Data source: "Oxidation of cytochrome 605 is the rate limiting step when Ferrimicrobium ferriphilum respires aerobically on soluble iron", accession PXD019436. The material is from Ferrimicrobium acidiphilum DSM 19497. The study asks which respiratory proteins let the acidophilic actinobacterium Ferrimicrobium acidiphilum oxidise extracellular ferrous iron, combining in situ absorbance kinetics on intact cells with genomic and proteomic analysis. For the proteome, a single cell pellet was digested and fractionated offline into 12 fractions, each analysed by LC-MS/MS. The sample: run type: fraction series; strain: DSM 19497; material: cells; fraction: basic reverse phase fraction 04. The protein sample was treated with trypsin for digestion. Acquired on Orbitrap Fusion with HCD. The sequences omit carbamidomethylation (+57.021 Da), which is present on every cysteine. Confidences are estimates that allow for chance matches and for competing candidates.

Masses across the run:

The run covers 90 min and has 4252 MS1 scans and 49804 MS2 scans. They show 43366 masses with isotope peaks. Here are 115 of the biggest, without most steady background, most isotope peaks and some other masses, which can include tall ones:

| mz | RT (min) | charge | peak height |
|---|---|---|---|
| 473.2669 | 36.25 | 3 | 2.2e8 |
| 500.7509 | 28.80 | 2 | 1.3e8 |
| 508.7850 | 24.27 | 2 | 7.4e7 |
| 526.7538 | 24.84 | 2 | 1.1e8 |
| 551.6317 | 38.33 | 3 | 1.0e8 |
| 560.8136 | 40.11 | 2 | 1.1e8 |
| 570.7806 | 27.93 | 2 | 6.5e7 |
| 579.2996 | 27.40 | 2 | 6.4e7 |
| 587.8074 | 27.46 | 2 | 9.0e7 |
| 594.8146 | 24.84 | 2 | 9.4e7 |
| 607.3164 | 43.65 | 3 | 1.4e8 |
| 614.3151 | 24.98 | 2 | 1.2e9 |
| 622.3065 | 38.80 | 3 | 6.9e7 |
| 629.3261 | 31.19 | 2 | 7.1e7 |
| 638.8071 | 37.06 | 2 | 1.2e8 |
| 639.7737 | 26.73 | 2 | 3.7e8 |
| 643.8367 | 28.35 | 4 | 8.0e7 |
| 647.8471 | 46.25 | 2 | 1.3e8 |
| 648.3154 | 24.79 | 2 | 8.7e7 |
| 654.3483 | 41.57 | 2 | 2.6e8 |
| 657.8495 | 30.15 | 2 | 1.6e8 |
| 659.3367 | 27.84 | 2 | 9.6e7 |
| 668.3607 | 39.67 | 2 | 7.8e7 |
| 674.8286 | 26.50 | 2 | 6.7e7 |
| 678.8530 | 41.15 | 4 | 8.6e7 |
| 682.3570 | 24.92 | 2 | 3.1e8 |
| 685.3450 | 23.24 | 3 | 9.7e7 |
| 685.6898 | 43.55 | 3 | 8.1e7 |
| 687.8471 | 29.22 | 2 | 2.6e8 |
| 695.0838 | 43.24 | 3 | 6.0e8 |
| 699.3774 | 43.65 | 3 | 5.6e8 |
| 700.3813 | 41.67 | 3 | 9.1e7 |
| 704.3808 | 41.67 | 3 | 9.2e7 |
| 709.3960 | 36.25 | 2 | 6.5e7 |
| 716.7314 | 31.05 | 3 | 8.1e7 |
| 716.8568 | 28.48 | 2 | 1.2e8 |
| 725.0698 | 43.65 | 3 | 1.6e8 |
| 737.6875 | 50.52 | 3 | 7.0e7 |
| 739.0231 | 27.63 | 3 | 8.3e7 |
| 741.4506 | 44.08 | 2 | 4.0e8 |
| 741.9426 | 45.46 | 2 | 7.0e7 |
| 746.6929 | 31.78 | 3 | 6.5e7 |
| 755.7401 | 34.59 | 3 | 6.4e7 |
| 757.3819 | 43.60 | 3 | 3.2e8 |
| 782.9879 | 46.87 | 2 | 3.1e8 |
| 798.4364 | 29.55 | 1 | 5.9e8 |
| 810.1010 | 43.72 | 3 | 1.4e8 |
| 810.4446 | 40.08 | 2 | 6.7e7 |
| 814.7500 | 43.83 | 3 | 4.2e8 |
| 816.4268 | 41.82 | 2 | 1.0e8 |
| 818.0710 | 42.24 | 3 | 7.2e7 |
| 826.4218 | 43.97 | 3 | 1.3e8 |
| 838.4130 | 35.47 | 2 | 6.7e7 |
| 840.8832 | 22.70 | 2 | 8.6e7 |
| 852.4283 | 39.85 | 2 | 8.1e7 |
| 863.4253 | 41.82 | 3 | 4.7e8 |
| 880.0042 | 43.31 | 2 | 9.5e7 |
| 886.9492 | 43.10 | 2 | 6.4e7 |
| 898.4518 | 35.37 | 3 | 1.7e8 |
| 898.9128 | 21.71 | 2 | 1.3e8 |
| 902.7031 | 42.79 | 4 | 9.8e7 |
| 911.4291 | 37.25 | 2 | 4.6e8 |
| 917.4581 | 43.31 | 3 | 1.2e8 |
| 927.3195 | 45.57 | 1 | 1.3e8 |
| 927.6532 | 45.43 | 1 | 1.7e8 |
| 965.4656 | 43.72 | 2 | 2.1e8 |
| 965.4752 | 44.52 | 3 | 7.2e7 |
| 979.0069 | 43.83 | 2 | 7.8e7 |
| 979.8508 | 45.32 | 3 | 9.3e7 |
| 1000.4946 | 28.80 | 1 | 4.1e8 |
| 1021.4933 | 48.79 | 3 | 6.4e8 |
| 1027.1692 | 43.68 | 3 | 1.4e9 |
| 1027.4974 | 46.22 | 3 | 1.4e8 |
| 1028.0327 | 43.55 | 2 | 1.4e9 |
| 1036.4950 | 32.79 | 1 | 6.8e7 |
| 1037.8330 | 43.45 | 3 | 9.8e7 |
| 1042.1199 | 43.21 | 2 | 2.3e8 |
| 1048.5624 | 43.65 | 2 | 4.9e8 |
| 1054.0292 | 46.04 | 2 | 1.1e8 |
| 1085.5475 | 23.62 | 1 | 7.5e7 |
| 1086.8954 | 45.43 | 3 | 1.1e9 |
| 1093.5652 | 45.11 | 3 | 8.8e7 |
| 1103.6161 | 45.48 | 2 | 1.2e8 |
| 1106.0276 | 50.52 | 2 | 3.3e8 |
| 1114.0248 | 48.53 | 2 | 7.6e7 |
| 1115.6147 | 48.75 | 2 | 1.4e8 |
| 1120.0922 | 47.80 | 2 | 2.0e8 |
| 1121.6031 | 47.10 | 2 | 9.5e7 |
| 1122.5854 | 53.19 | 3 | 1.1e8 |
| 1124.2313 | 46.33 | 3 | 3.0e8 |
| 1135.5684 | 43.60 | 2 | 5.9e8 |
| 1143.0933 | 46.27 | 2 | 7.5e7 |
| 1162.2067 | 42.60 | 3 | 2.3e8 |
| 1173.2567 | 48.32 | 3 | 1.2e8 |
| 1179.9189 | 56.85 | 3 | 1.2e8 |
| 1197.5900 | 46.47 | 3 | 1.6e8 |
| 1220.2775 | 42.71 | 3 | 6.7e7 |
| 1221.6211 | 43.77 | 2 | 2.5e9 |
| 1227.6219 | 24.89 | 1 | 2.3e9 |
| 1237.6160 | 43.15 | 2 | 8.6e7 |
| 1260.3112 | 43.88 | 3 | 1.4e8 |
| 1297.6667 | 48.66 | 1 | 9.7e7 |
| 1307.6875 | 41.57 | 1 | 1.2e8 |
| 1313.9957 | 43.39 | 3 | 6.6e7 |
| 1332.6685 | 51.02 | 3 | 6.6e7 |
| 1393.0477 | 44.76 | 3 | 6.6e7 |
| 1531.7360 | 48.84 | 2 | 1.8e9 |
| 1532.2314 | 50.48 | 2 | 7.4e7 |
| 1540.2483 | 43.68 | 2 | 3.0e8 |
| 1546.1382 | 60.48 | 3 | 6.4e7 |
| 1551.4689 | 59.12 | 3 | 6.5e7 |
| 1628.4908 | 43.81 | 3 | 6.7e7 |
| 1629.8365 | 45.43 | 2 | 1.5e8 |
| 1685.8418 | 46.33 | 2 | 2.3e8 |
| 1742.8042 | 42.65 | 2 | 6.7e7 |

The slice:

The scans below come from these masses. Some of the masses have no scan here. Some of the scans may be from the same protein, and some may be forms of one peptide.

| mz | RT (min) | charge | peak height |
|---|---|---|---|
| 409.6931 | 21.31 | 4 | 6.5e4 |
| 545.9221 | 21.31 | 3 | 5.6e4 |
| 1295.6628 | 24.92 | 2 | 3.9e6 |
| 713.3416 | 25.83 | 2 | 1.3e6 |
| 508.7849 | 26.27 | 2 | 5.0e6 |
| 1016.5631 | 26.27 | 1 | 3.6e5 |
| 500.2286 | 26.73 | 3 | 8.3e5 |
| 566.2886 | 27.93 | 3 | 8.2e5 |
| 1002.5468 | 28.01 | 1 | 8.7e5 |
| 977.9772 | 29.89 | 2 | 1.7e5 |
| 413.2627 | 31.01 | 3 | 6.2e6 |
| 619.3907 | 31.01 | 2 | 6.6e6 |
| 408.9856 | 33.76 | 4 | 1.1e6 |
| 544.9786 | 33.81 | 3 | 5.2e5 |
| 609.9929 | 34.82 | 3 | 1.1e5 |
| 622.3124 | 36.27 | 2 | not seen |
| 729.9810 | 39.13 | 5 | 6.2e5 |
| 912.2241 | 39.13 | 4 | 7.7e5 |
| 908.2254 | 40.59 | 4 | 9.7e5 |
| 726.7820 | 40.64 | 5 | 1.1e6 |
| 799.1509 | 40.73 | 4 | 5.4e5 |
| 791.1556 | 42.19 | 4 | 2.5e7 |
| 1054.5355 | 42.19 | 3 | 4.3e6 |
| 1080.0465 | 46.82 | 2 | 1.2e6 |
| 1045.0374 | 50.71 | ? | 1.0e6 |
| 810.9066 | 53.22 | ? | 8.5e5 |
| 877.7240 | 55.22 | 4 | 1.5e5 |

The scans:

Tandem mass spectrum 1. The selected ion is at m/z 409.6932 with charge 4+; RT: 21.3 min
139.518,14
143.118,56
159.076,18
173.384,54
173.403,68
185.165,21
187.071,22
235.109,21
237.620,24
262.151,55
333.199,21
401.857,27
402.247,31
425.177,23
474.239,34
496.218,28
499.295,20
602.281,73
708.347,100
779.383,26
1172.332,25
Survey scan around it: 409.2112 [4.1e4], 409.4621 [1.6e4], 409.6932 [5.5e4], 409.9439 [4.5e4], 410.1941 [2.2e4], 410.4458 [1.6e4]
Peptide candidates:
* FDAVATDHAPHPDSR [0.90]
Protein: Dihydroorotase (pyrC, A0A0D8FVS4)
Ions assigned:
708.347 → y6
602.281 → y11++
262.151 → y2
401.857 → y11+++
779.383 → y7
237.620 → y4++
425.177 → int ATDH
187.071 → int DA
235.109 → a2
159.076 → int DA-CO

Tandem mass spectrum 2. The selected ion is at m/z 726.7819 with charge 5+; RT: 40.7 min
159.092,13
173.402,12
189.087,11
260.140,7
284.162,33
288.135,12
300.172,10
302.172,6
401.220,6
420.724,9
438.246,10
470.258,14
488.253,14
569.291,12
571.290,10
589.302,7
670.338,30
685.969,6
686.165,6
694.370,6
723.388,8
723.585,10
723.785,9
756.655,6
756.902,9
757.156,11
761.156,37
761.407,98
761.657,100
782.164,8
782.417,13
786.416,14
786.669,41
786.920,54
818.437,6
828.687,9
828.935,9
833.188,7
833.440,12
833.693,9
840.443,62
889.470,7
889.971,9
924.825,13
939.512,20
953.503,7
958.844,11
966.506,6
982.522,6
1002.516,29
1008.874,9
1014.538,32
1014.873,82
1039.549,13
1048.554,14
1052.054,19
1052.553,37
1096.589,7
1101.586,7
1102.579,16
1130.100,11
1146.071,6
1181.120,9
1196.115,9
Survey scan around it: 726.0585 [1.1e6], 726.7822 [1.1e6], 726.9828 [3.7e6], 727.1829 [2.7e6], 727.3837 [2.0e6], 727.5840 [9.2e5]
Peptide candidates:
* STIWTPATPLHYALATGGLREQ[Deamidated]PEVVGITMGPHK [0.75]
* another sequence or form [0.25]
Protein: Ycf48-like protein (FEAC_23920, A0A0D8FUA9), if the peptide is right
Ions assigned:
1014.873 → y29+++ iso1
840.443 → y8
284.162 → b3-H2O
1014.538 → y29+++
670.338 → y6
939.512 → y9
488.253 → b4
470.258 → y9++
924.825 → y26+++
1039.549 → y20++
159.092 → W immonium
569.291 → y5
189.087 → b2
723.585 → parent-NH3^5 iso1
571.290 → b5-H2O
438.246 → y4
723.785 → parent-NH3^5 iso2
420.724 → y8++
723.388 → parent-NH3^5
589.302 → b5
953.503 → y18++
302.172 → b3
401.220 → int TIW

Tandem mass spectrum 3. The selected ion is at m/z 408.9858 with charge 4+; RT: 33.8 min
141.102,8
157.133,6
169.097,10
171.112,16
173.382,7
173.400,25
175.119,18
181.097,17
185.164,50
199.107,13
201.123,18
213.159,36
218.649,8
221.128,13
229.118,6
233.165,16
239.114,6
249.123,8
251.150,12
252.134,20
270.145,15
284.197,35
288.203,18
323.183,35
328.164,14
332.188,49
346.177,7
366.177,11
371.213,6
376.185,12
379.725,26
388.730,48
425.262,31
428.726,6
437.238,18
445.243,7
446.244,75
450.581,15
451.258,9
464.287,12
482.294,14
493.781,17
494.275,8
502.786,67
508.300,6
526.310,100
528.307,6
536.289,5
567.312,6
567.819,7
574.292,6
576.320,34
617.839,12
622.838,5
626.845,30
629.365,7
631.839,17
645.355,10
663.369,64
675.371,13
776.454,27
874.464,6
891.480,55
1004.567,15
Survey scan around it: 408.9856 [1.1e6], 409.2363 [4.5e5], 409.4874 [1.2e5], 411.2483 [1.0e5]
Peptide candidates:
* VIAPTFIDLHTHLR [0.99]
Protein: Dihydroorotase (pyrC, A0A0D8FVS4)
Ions assigned:
526.310 → y4
446.244 → y7++
502.786 → y8++
663.369 → y5
891.480 → y7
185.164 → a2
332.188 → y5++
388.730 → y6++
213.159 → b2
323.183 → y5-H2O++
284.197 → b3
576.320 → y9++
425.262 → y3
626.845 → y10++
776.454 → y6
379.725 → y6-H2O++
252.134 → int APT-H2O
288.203 → y2
437.238 → y7-H2O++
175.119 → y1
201.123 → int ID-CO
181.097 → int PT-H2O
493.781 → y8-H2O++
171.112 → int PT-CO
450.581 → y11+++
270.145 → int APT
1004.567 → y8
482.294 → b5
328.164 → int PTF-H2O
221.128 → int TF-CO
675.371 → y11++
199.107 → int PT
376.185 → int FID
464.287 → b5-H2O
251.150 → int LH
617.839 → y10-H2O++
366.177 → int DLH
169.097 → int AP
645.355 → y5-H2O
141.102 → int AP-CO
249.123 → int TF
494.275 → y8-NH3++
346.177 → int PTF
567.819 → y9-H2O++ iso1
629.365 → b6
239.114 → int HT
229.118 → int ID
508.300 → y4-H2O
567.312 → y9-H2O++

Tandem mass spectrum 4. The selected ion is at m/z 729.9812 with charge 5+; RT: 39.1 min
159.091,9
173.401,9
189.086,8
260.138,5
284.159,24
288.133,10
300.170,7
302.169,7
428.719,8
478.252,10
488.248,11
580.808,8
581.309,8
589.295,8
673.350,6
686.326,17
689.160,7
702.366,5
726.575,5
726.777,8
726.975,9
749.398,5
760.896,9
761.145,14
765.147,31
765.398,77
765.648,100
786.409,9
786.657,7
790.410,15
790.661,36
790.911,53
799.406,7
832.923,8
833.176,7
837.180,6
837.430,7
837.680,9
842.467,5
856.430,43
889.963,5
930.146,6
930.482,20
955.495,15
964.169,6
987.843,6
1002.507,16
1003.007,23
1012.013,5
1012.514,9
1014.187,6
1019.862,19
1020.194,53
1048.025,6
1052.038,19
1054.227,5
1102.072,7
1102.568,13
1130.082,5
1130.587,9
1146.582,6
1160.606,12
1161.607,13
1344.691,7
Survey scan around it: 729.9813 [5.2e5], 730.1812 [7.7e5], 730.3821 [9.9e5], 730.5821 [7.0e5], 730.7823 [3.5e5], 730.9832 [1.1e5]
Peptide candidates:
* STIWTPATPLHYALATGGLREQ[Deamidated]PEVVGITM[Oxidation]GPHK [0.70]
* another sequence or form [0.30]
Protein: Ycf48-like protein (FEAC_23920, A0A0D8FUA9), if the peptide is right
Ions assigned:
1020.194 → y29+++ iso1
856.430 → y8
284.159 → b3-H2O
1003.007 → y19-H2O++
1019.862 → y29+++
686.326 → y6
488.248 → b4
478.252 → y9++
1130.587 → y22-H2O++
159.091 → W immonium
1012.514 → y19++ iso1
726.975 → parent-NH3^5 iso2
726.777 → parent-NH3^5 iso1
189.086 → b2
428.719 → y8++
589.295 → b5
799.406 → y7
302.169 → b3
930.146 → y26+++
1012.013 → y19++
726.575 → parent-NH3^5

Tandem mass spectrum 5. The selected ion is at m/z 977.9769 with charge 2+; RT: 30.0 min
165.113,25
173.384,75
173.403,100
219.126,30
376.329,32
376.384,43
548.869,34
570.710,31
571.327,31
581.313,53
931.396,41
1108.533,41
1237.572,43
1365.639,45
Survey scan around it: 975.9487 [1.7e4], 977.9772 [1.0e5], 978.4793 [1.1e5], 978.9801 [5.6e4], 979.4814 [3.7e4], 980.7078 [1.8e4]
Peptide candidates:
* QPAGAGVGPSTGQEQSGGSAVL [0.50]
* another sequence or form [0.50]
Protein: ATP-dependent Clp protease ATP-binding subunit ClpC1 (clpC1, A0A0D8FUM5), if the peptide is right
Ions assigned:
581.313 → b7
1365.639 → b15
1237.572 → b14
1108.533 → b13

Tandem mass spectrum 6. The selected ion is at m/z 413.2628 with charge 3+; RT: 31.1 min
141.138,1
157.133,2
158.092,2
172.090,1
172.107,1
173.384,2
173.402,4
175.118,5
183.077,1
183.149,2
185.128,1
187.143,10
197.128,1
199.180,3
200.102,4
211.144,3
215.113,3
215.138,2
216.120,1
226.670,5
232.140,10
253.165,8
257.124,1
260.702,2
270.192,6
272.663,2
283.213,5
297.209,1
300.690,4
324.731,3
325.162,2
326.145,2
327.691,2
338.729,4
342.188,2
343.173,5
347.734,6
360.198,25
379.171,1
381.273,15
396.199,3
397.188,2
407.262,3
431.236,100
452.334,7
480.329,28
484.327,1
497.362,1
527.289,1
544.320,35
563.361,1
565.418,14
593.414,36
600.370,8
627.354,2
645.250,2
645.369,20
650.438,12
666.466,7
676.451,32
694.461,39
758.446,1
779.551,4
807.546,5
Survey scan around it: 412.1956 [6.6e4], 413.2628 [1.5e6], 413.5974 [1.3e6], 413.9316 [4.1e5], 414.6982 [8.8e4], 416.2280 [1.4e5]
Peptide candidates:
* LRPLLTIAQGR [0.99]
Protein: Ycf48-like protein (FEAC_23920, A0A0D8FUA9)
Ions assigned:
431.236 → y4
694.461 → b6
593.414 → b5
544.320 → y5
676.451 → b6-H2O
480.329 → b4
360.198 → y3
645.369 → y6
565.418 → a5
187.143 → int LT-CO
232.140 → y2
253.165 → b2-NH3
666.466 → a6
452.334 → a4
347.734 → b6++
270.192 → b2
807.546 → b7
343.173 → y3-NH3
175.118 → y1
338.729 → b6-H2O++
779.551 → a7
200.102 → int AQ
211.144 → int PL
407.262 → parent-H2O+++
215.113 → y2-NH3
215.138 → int LT
183.149 → int PL-CO
272.663 → y5++
158.092 → y1-NH3
627.354 → y6-H2O
157.133 → int IA-CO
342.188 → y3-H2O
172.090 → y3-NH3++
297.209 → b5++
527.289 → y5-NH3
758.446 → y7
185.128 → int IA
172.107 → int AQ-CO
197.128 → int LT-H2O
257.124 → int AQG
216.120 → y4++

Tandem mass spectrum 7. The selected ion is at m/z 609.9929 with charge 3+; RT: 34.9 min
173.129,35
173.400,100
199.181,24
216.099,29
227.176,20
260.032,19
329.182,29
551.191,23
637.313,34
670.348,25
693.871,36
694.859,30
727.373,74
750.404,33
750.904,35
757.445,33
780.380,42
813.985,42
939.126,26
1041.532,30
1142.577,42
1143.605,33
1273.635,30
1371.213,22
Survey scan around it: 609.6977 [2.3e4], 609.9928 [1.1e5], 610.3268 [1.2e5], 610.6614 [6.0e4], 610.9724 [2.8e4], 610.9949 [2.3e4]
Peptide candidates:
* NTILIMTSNLGSADLHK [0.90]
Protein: ATP-dependent Clp protease ATP-binding subunit ClpC1 (clpC1, A0A0D8FUM5)
Ions assigned:
727.373 → y7
1142.577 → y11
750.904 → y14++ iso1
637.313 → y12++
750.404 → y14++
1273.635 → y12
1041.532 → y10
216.099 → b2
329.182 → b3
670.348 → y6

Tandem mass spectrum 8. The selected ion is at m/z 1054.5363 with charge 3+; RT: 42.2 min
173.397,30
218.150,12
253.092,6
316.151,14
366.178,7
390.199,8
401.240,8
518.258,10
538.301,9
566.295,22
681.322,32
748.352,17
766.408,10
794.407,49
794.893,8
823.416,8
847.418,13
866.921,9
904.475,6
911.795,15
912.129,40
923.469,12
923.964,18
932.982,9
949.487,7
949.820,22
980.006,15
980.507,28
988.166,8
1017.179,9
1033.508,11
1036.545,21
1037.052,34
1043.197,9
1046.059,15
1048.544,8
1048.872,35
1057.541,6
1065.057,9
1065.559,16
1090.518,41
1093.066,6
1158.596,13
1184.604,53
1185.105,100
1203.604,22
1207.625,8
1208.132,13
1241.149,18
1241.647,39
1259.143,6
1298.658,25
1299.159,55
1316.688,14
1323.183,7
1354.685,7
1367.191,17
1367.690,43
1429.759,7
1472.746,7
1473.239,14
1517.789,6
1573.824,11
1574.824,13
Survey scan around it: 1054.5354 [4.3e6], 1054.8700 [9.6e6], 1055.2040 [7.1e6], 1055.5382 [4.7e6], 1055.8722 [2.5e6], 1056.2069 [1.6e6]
Peptide candidates:
* ISDIHDLPSATFGPHGSLLLGWVTEQGDAK [0.99]
Protein: Ycf48-like protein (FEAC_23920, A0A0D8FUA9)
Ions assigned:
1185.105 → y23++ iso1
1299.159 → y25++ iso1
1184.604 → y23++
794.407 → b7
1367.690 → y26++ iso1
1090.518 → y10
1241.647 → y24++ iso1
1048.872 → parent-NH3+++
1037.052 → b20++ iso1
681.322 → b6
980.507 → b19++ iso1
1298.658 → y25++
1203.604 → y11
566.295 → b5
949.820 → y27+++ iso1
1036.545 → b20++
1241.149 → y24++
923.964 → b18++ iso1
1367.191 → y26++
748.352 → y7
1065.559 → b21++ iso1
980.006 → b19++
1316.688 → y12
316.151 → b3
1208.132 → b23++ iso1
1574.824 → y15 iso1
847.418 → y8
218.150 → y2
923.469 → b18++
1573.824 → y15
766.408 → a7
518.258 → y5
866.921 → b17++
538.301 → a5
1065.057 → b21++
932.982 → y18++
390.199 → y4
1048.544 → parent-H2O+++
1207.625 → b23++
794.893 → b15++
366.178 → int DIH
949.487 → y27+++
904.475 → y17++
253.092 → int HD

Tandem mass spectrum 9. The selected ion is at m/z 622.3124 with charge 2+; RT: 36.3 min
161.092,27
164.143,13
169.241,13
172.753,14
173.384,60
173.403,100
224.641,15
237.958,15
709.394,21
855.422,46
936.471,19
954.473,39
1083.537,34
Peptide candidates:
* AGIGLDNVDVEAA [0.70]
* another sequence or form [0.30]
Protein: D-3-phosphoglycerate dehydrogenase (serA, A0A0D8FW32), if the peptide is right
Ions assigned:
855.422 → b9
954.473 → b10
1083.537 → b11
161.092 → y2
936.471 → b10-H2O

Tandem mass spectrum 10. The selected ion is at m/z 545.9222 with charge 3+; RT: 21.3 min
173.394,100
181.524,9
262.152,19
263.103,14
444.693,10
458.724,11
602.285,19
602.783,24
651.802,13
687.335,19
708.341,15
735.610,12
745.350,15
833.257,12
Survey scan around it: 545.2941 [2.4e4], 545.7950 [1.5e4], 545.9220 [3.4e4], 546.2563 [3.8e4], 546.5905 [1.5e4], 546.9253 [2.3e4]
The same neutral mass as scan 1, at another charge and at about the same time. Shared peaks include scan 1's y2, y6 and y11++.
Peptide candidates:
* FDAVATDHAPHPDSR [0.90]
Protein: Dihydroorotase (pyrC, A0A0D8FVS4)
Ions assigned:
602.783 → y11++ iso1
262.152 → y2
602.285 → y11++
687.335 → y13++
708.341 → y6
263.103 → b2
651.802 → y12++
458.724 → y8++

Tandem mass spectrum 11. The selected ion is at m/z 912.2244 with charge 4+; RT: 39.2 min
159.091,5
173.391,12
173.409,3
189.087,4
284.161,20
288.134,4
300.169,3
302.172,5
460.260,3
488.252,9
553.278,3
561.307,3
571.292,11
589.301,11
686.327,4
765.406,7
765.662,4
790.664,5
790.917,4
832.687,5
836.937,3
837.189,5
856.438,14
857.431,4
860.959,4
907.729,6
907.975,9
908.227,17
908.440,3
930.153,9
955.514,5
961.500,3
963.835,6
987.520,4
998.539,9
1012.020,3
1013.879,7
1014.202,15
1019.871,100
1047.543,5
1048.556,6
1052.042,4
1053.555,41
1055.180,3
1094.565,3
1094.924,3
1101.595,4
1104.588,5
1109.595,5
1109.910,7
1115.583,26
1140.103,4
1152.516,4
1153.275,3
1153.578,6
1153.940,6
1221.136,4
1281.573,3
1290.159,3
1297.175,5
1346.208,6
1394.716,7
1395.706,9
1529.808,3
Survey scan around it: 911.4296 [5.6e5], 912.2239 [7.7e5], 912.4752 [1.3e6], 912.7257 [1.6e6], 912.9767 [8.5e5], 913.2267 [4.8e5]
Peptide candidates:
* STIWTPATPLHYALATGGLREQ[Deamidated]PEVVGITM[Oxidation]GPHK [0.60]
* STIWTPATPLHYALATGGLREQ[Deamidated]PEVVGITMGPH[Oxidation]K [0.10]
* another sequence or form [0.30]
Localization is not certain.
Protein: Ycf48-like protein (FEAC_23920, A0A0D8FUA9), if the peptide is right
Ions assigned (best match):
1019.871 → y29+++
1053.555 → y30+++
1115.583 → y31+++
284.161 → b3-H2O
908.227 → parent-NH3++++ iso1
856.438 → y8
589.301 → b5
571.292 → b5-H2O
907.975 → parent-NH3++++
930.153 → y26+++
488.252 → b4
1394.716 → y26++
1346.208 → b25++
963.835 → y27+++
907.729 → parent-H2O++++
1047.543 → y20++
837.189 → y31++++ iso1
159.091 → W immonium
302.172 → b3
955.514 → y9
686.327 → y6
987.520 → b28+++
189.087 → b2
1221.136 → y23++
288.134 → int WT
836.937 → y31++++
561.307 → a5
961.500 → y18++
1012.020 → y19++
1153.275 → y32+++
460.260 → a4

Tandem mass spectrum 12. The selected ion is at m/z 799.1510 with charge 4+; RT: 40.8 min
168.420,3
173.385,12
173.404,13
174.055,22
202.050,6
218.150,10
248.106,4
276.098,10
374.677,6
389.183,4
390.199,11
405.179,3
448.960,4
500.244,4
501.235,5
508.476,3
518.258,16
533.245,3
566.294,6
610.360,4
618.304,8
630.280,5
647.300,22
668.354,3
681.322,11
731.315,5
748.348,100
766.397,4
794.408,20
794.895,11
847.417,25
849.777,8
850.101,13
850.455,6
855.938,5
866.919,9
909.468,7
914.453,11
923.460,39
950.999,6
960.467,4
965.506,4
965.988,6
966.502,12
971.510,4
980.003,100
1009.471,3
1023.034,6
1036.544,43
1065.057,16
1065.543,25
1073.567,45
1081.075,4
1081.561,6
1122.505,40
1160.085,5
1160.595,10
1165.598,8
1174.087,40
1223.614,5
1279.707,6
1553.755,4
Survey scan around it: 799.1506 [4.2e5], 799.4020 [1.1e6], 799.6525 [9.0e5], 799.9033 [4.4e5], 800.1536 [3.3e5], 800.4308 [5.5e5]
Against scan 8, this peptide measures about 31.99 Da heavier. Recurring here: scan 8's b19++, b20++, b21++, y2, y4, y5, y7 and y8. Moved by the same mass, divided by the ion's charge: that scan's b23++ to 1223.614, y10 to 1122.505.
Peptide candidates:
* ISDIHDLPSATFGPHGSLLLGW[Dioxidation]VTEQGDAK [0.90]
Protein: Ycf48-like protein (FEAC_23920, A0A0D8FUA9)
Ions assigned:
748.348 → y7
980.003 → b19++
1036.544 → b20++
1174.087 → b22++
1122.505 → y10
923.460 → b18++
847.417 → y8
647.300 → y6
794.408 → b7
1065.057 → b21++
518.258 → y5
681.322 → b6
390.199 → y4
914.453 → b18-H2O++
794.895 → b15++
276.098 → int GW[Dioxidation]
218.150 → y2
866.919 → b17++
849.777 → b24+++
618.304 → y11++
374.677 → y7++
566.294 → b5
630.280 → y6-NH3
731.315 → y7-NH3
501.235 → y5-NH3
1223.614 → b23++
500.244 → y5-H2O
389.183 → int LGW[Dioxidation]
248.106 → int GW[Dioxidation]-CO
533.245 → y9++

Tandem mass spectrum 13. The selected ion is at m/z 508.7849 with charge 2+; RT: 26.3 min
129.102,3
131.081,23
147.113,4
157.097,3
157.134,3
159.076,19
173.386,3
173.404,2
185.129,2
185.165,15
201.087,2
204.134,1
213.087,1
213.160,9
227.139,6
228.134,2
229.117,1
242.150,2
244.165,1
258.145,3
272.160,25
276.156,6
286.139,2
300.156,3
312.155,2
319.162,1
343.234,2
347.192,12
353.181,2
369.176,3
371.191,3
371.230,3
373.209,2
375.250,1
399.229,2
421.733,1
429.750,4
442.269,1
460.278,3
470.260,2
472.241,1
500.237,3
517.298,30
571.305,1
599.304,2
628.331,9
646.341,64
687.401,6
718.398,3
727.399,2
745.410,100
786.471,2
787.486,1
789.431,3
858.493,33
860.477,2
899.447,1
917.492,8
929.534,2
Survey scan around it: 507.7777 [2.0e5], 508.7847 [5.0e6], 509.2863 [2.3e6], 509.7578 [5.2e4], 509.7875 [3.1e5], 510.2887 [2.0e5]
Peptide candidates:
* SAIVEGLAEK [0.99]
Protein: ATP-dependent Clp protease ATP-binding subunit ClpC1 (clpC1, A0A0D8FUM5)
Ions assigned:
745.410 → y7
646.341 → y6
858.493 → y8
517.298 → y5
272.160 → b3
131.081 → a2
159.076 → b2
185.165 → int IV-CO
347.192 → y3
628.331 → y6-H2O
213.160 → int IV
276.156 → y2
147.113 → y1
429.750 → y8++
258.145 → y2-H2O
460.278 → y4
129.102 → y1-H2O
371.230 → b4
300.156 → int EGL
371.191 → int EGLA
157.134 → int AI-CO
286.139 → int VEG
201.087 → int AE
373.209 → y7++
242.150 → int GLA
343.234 → a4
929.534 → y9
185.129 → int AI
727.399 → y7-H2O
229.117 → int VE
244.165 → a3
442.269 → y4-H2O
Looks chimeric with: VGAATEVELK [z=2] - b2 157.097, b3 228.134, y6 718.398, y7 789.431, y8 860.477, y9 917.492

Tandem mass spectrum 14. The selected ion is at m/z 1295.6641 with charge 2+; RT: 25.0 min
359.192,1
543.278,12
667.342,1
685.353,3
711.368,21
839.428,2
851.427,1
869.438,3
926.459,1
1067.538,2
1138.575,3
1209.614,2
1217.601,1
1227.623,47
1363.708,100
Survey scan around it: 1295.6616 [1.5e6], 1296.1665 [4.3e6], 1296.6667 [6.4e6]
Peptide candidates:
* NTILIMTSN[Deamidated]LGSADLHKSQVGFSR [0.20]
* N[Deamidated]TILIMTSNLGSADLHKSQVGFSR [0.10]
* NTILIMTSNLGSADLHKSQ[Deamidated]VGFSR [0.05]
* another sequence or form [0.65]
Protein: ATP-dependent Clp protease ATP-binding subunit ClpC1 (clpC1, A0A0D8FUM5), if the peptide is right
Ions assigned (best match): none made

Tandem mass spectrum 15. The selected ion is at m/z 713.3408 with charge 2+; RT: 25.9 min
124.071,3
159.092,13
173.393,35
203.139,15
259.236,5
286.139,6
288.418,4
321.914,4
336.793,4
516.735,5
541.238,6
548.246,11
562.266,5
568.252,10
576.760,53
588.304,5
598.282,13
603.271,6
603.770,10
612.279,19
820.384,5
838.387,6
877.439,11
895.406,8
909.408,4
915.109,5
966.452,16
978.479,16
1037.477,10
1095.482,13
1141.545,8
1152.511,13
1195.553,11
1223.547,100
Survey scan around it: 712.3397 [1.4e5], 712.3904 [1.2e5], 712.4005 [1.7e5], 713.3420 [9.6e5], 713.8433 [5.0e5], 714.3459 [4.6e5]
Peptide candidates:
* WAAAHQ[Deamidated]TAQEGAIA [0.65]
* another sequence or form [0.35]
Protein: Carbon monoxide dehydrogenase small chain (cutS, A0A0D8FW06), if the peptide is right
Ions assigned:
1223.547 → b12
576.760 → b11++
612.279 → b12++
966.452 → b9
203.139 → y2
159.092 → W immonium
1095.482 → b10
1152.511 → b11
1195.553 → a12
548.246 → b10++
568.252 → b11-NH3++
603.770 → b12-NH3++
603.271 → b12-H2O++
838.387 → b8
820.384 → b8-H2O
588.304 → y6

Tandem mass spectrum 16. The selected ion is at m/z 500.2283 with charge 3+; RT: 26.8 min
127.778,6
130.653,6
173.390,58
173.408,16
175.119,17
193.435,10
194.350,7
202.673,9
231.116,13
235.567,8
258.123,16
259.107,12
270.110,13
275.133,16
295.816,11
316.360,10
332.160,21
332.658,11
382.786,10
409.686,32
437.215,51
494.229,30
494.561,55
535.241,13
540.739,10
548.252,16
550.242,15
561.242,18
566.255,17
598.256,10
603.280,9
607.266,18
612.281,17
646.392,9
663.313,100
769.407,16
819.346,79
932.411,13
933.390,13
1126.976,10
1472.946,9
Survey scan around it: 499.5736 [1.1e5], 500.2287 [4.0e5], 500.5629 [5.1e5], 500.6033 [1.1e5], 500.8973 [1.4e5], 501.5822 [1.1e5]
Peptide candidates:
* QFGPHGPDPQ[Deamidated]FDR [0.99]
Protein: Protocatechuate 4,5-dioxygenase beta chain (ligB, A0A0D8FRJ8)
Ions assigned:
663.313 → y5
819.346 → b8-NH3
494.561 → parent-NH3+++
437.215 → y3
409.686 → b8-H2O++
494.229 → parent-H2O+++
332.160 → y5++
607.266 → b6-NH3
175.119 → y1
566.255 → y4
612.281 → y11++
258.123 → b2-H2O
275.133 → b5-H2O++
548.252 → y4-H2O
550.242 → b5-NH3
932.411 → y8
270.110 → int GPD
535.241 → y9++
259.107 → b2-NH3
603.280 → y11-H2O++

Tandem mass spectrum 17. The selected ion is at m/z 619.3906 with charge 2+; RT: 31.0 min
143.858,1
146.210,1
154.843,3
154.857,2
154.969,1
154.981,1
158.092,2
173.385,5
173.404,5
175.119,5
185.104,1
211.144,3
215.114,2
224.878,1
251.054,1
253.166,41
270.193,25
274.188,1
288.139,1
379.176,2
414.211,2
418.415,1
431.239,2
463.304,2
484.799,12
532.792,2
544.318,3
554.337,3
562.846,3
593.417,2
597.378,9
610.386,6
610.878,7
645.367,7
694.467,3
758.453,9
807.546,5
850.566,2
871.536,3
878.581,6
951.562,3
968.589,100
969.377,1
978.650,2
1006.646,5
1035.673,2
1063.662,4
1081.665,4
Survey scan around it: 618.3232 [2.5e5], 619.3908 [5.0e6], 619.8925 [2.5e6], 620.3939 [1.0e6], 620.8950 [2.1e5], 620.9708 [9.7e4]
Same neutral mass as scan 6, at another charge and at about the same time. The peaks in common include that scan's b5, b6, b7, y1, y4, y5, y6 and y7.
Peptide candidates:
* LRPLLTIAQGR [0.99]
Protein: Ycf48-like protein (FEAC_23920, A0A0D8FUA9)
Ions assigned:
968.589 → y9
253.166 → b2-NH3
270.193 → b2
484.799 → y9++
758.453 → y7
645.367 → y6
610.878 → parent-NH3++
878.581 → b8
610.386 → parent-H2O++
807.546 → b7
175.119 → y1
1006.646 → b9
1063.662 → b10
562.846 → y10++
871.536 → y8
694.467 → b6
554.337 → y10-NH3++
211.144 → int PL
544.318 → y5
951.562 → y9-NH3
593.417 → b5
215.114 → y2-NH3
1035.673 → a10
978.650 → a9
158.092 → y1-NH3
463.304 → b4-NH3
431.239 → y4
414.211 → y4-NH3

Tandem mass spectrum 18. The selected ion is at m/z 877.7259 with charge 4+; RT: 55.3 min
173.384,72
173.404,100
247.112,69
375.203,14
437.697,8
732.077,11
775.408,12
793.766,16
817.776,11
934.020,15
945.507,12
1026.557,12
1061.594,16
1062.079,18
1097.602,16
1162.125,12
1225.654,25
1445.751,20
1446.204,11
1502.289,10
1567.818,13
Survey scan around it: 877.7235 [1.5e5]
Peptide candidates:
* TKENIVLFIDEIHTLVGAGAAEGAIDAASILKPM [0.60]
* another sequence or form [0.40]
Protein: ATP-dependent Clp protease ATP-binding subunit ClpC1 (clpC1, A0A0D8FUM5), if the peptide is right
Ions assigned:
247.112 → y2
1225.654 → b24++
1445.751 → b29-NH3++
793.766 → b23+++
1061.594 → b20++
375.203 → y3
1567.818 → y17-H2O
945.507 → y9
1502.289 → b30-NH3++

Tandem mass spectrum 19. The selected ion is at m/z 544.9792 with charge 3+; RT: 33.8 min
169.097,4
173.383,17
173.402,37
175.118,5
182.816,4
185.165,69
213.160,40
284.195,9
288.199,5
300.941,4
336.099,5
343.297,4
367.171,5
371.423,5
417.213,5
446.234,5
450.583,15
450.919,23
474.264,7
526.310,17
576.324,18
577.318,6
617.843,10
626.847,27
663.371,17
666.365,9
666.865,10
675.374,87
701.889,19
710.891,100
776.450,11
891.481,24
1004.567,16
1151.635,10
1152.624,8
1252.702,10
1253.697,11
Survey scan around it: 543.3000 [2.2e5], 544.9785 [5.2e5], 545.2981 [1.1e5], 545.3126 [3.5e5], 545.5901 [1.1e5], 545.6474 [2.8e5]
The same neutral mass as scan 3, in a different charge state and at about the same time. The peaks in common include scan 3's y5, y6, y7, y8, y9++, y10++, y11++ and y11+++.
Peptide candidates:
* VIAPTFIDLHTHLR [0.99]
Protein: Dihydroorotase (pyrC, A0A0D8FVS4)
Ions assigned:
710.891 → y12++
675.374 → y11++
185.165 → a2
213.160 → b2
626.847 → y10++
891.481 → y7
450.919 → y11+++ iso1
701.889 → y12-H2O++
576.324 → y9++
663.371 → y5
526.310 → y4
1004.567 → y8
450.583 → y11+++
776.450 → y6
1253.697 → y10 iso1
666.865 → y11-NH3++
617.843 → y10-H2O++
1151.635 → y9
1252.702 → y10
284.195 → b3
666.365 → y11-H2O++
474.264 → y12+++
175.118 → y1
417.213 → int APTF
288.199 → y2
169.097 → int AP

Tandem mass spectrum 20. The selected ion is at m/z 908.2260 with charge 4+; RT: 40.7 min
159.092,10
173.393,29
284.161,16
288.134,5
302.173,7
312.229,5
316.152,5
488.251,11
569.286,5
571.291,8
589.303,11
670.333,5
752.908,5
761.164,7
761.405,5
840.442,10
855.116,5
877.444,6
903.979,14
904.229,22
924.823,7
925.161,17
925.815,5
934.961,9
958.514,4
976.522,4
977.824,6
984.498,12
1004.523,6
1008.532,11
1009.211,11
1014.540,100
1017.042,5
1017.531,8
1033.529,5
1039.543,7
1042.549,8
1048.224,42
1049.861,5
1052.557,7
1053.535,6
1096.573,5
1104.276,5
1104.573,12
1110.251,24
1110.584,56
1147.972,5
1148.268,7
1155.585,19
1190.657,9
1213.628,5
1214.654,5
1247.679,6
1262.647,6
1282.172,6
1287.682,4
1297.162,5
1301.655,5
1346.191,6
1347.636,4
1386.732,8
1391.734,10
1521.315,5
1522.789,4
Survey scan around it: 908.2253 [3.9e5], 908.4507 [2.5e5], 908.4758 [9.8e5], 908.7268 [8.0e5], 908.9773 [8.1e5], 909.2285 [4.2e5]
Peptide candidates:
* STIWTPATPLHYALATGGLREQ[Deamidated]PEVVGITMGPHK [0.40]
* another sequence or form [0.60]
Protein: Ycf48-like protein (FEAC_23920, A0A0D8FUA9), if the peptide is right
Ions assigned:
1014.540 → y29+++
1110.584 → b21-NH3++
1048.224 → y30+++
1110.251 → y31+++
904.229 → parent-NH3++++ iso1
925.161 → y26+++ iso1
284.161 → b3-H2O
903.979 → parent-NH3++++
589.303 → b5
488.251 → b4
840.442 → y8
159.092 → W immonium
571.291 → b5-H2O
1386.732 → y26++
1039.543 → y20++
924.823 → y26+++
302.173 → b3
1346.191 → b25++
569.286 → y5
1521.315 → y29++
670.333 → y6
288.134 → int WT
958.514 → y27+++
1522.789 → b29-NH3++
976.522 → b19++

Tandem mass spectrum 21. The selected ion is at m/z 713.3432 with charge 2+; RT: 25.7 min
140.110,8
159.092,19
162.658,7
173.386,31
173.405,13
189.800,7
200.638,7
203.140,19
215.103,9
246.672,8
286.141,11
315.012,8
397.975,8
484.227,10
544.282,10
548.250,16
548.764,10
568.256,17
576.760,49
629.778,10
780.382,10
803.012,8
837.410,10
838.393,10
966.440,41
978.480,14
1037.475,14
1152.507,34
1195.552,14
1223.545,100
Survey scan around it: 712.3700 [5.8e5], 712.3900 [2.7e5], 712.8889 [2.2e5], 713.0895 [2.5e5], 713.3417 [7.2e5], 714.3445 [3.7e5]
Peptide candidates:
* WAAAHQ[Deamidated]TAQEGAIA [0.35]
* WAAAHQTAQ[Deamidated]EGAIA [0.25]
* another sequence or form [0.40]
Localization is not certain.
Protein: Carbon monoxide dehydrogenase small chain (cutS, A0A0D8FW06), if the peptide is right
Ions assigned (best match):
1223.545 → b12
576.760 → b11++
966.440 → b9
1152.507 → b11
159.092 → W immonium
203.140 → y2
548.250 → b10++
1195.552 → a12
838.393 → b8

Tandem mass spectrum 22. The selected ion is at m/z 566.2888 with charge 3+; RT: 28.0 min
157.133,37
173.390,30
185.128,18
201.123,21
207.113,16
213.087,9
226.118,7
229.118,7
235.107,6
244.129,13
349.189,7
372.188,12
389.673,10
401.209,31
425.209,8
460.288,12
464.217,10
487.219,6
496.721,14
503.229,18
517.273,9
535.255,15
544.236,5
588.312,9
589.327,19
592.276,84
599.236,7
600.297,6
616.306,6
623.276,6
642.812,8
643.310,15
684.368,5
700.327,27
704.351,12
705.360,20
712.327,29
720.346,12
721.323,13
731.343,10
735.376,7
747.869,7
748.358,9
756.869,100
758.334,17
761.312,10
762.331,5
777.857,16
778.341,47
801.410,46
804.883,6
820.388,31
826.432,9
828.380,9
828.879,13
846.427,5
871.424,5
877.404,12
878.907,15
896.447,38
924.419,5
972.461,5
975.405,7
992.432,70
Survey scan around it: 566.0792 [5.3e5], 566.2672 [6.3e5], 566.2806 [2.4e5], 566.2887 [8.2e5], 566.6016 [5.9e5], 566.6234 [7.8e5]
Peptide candidates:
* ALLDRN[Deamidated]PDPDEATIR [0.99]
Protein: Carbon monoxide dehydrogenase small chain (cutS, A0A0D8FW06)
Ions assigned:
756.869 → y13++
801.410 → y7
896.447 → b8
157.133 → a2
401.209 → y7++
700.327 → y12++
589.327 → y5
185.128 → b2
460.288 → y4
704.351 → y6
748.358 → y13-NH3++
642.812 → y11++
747.869 → y13-H2O++
684.368 → b6

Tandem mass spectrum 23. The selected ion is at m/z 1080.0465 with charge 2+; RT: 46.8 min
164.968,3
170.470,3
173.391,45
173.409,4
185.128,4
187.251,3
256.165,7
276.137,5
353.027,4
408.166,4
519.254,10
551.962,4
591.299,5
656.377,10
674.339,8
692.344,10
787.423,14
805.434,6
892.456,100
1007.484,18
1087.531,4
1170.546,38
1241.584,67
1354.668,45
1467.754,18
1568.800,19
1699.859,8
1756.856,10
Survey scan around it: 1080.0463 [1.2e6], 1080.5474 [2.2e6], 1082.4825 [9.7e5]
Peptide candidates:
* ALAFGMTLIAYDPYISQER [0.99]
Protein: D-3-phosphoglycerate dehydrogenase (serA, A0A0D8FW32)
Ions assigned:
892.456 → y7
1241.584 → y10
1354.668 → y11
1170.546 → y9
1568.800 → y13
1007.484 → y8
1467.754 → y12
787.423 → b8-H2O
1756.856 → y15
519.254 → y4
692.344 → b7
674.339 → b7-H2O
256.165 → b3
805.434 → b8
591.299 → b6
276.137 → int AFG
185.128 → b2

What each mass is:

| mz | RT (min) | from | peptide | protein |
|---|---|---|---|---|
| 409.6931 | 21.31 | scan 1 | FDAVATDHAPHPDSR | pyrC |
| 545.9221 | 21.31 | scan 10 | FDAVATDHAPHPDSR | pyrC |
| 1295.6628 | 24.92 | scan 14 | NTILIMTSN[Deamidated]LGSADLHKSQVGFSR (only a guess) | clpC1, if the peptide is right |
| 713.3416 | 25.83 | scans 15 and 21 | WAAAHQ[Deamidated]TAQEGAIA (uncertain) | cutS, if the peptide is right |
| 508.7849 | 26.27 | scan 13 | SAIVEGLAEK | clpC1 |
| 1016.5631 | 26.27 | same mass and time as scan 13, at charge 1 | SAIVEGLAEK | clpC1 |
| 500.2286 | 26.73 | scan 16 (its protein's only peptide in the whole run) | QFGPHGPDPQ[Deamidated]FDR | ligB (rests on one peptide) |
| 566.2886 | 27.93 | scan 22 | ALLDRN[Deamidated]PDPDEATIR | cutS |
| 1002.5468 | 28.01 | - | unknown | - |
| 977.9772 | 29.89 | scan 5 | QPAGAGVGPSTGQEQSGGSAVL (only a guess) | clpC1, if the peptide is right |
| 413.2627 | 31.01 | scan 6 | LRPLLTIAQGR | Ycf48-like protein (A0A0D8FUA9) |
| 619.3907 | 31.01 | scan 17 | LRPLLTIAQGR | Ycf48-like protein (A0A0D8FUA9) |
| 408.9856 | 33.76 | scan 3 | VIAPTFIDLHTHLR | pyrC |
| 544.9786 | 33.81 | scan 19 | VIAPTFIDLHTHLR | pyrC |
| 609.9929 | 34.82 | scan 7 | NTILIMTSNLGSADLHK | clpC1 |
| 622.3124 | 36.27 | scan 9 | AGIGLDNVDVEAA (uncertain) | serA, if the peptide is right |
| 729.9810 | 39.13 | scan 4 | STIWTPATPLHYALATGGLREQ[Deamidated]PEVVGITM[Oxidation]GPHK (uncertain) | Ycf48-like protein (A0A0D8FUA9), if the peptide is right |
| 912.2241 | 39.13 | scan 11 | STIWTPATPLHYALATGGLREQ[Deamidated]PEVVGITM[Oxidation]GPHK (uncertain) | Ycf48-like protein (A0A0D8FUA9), if the peptide is right |
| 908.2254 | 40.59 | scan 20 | STIWTPATPLHYALATGGLREQ[Deamidated]PEVVGITMGPHK (only a guess) | Ycf48-like protein (A0A0D8FUA9), if the peptide is right |
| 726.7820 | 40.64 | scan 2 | STIWTPATPLHYALATGGLREQ[Deamidated]PEVVGITMGPHK (uncertain) | Ycf48-like protein (A0A0D8FUA9), if the peptide is right |
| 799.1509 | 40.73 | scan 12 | ISDIHDLPSATFGPHGSLLLGW[Dioxidation]VTEQGDAK | Ycf48-like protein (A0A0D8FUA9) |
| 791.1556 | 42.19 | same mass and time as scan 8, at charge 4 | ISDIHDLPSATFGPHGSLLLGWVTEQGDAK | Ycf48-like protein (A0A0D8FUA9) |
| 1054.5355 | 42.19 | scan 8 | ISDIHDLPSATFGPHGSLLLGWVTEQGDAK | Ycf48-like protein (A0A0D8FUA9) |
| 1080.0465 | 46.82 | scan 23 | ALAFGMTLIAYDPYISQER | serA |
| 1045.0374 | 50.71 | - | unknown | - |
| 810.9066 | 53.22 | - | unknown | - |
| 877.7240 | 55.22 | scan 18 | TKENIVLFIDEIHTLVGAGAAEGAIDAASILKPM (uncertain) | clpC1, if the peptide is right |

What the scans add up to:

- Scans 1, 3, 10 and 19: 2 peptides of Dihydroorotase (pyrC, A0A0D8FVS4). These scans cover residues 50-63 and 297-311 of its 442 residues.
- Scans 6, 8, 12 and 17: 2 peptides of Ycf48-like protein (FEAC_23920, A0A0D8FUA9). These scans cover residues 110-120 and 319-348 of its 414 residues. Scans 2, 4, 11 and 20 may belong here too.
- Scans 7 and 13: 2 peptides of ATP-dependent Clp protease ATP-binding subunit ClpC1 (clpC1, A0A0D8FUM5). These scans cover residues 235-244 and 671-687 of its 842 residues. Scans 5, 14 and 18 may belong here too.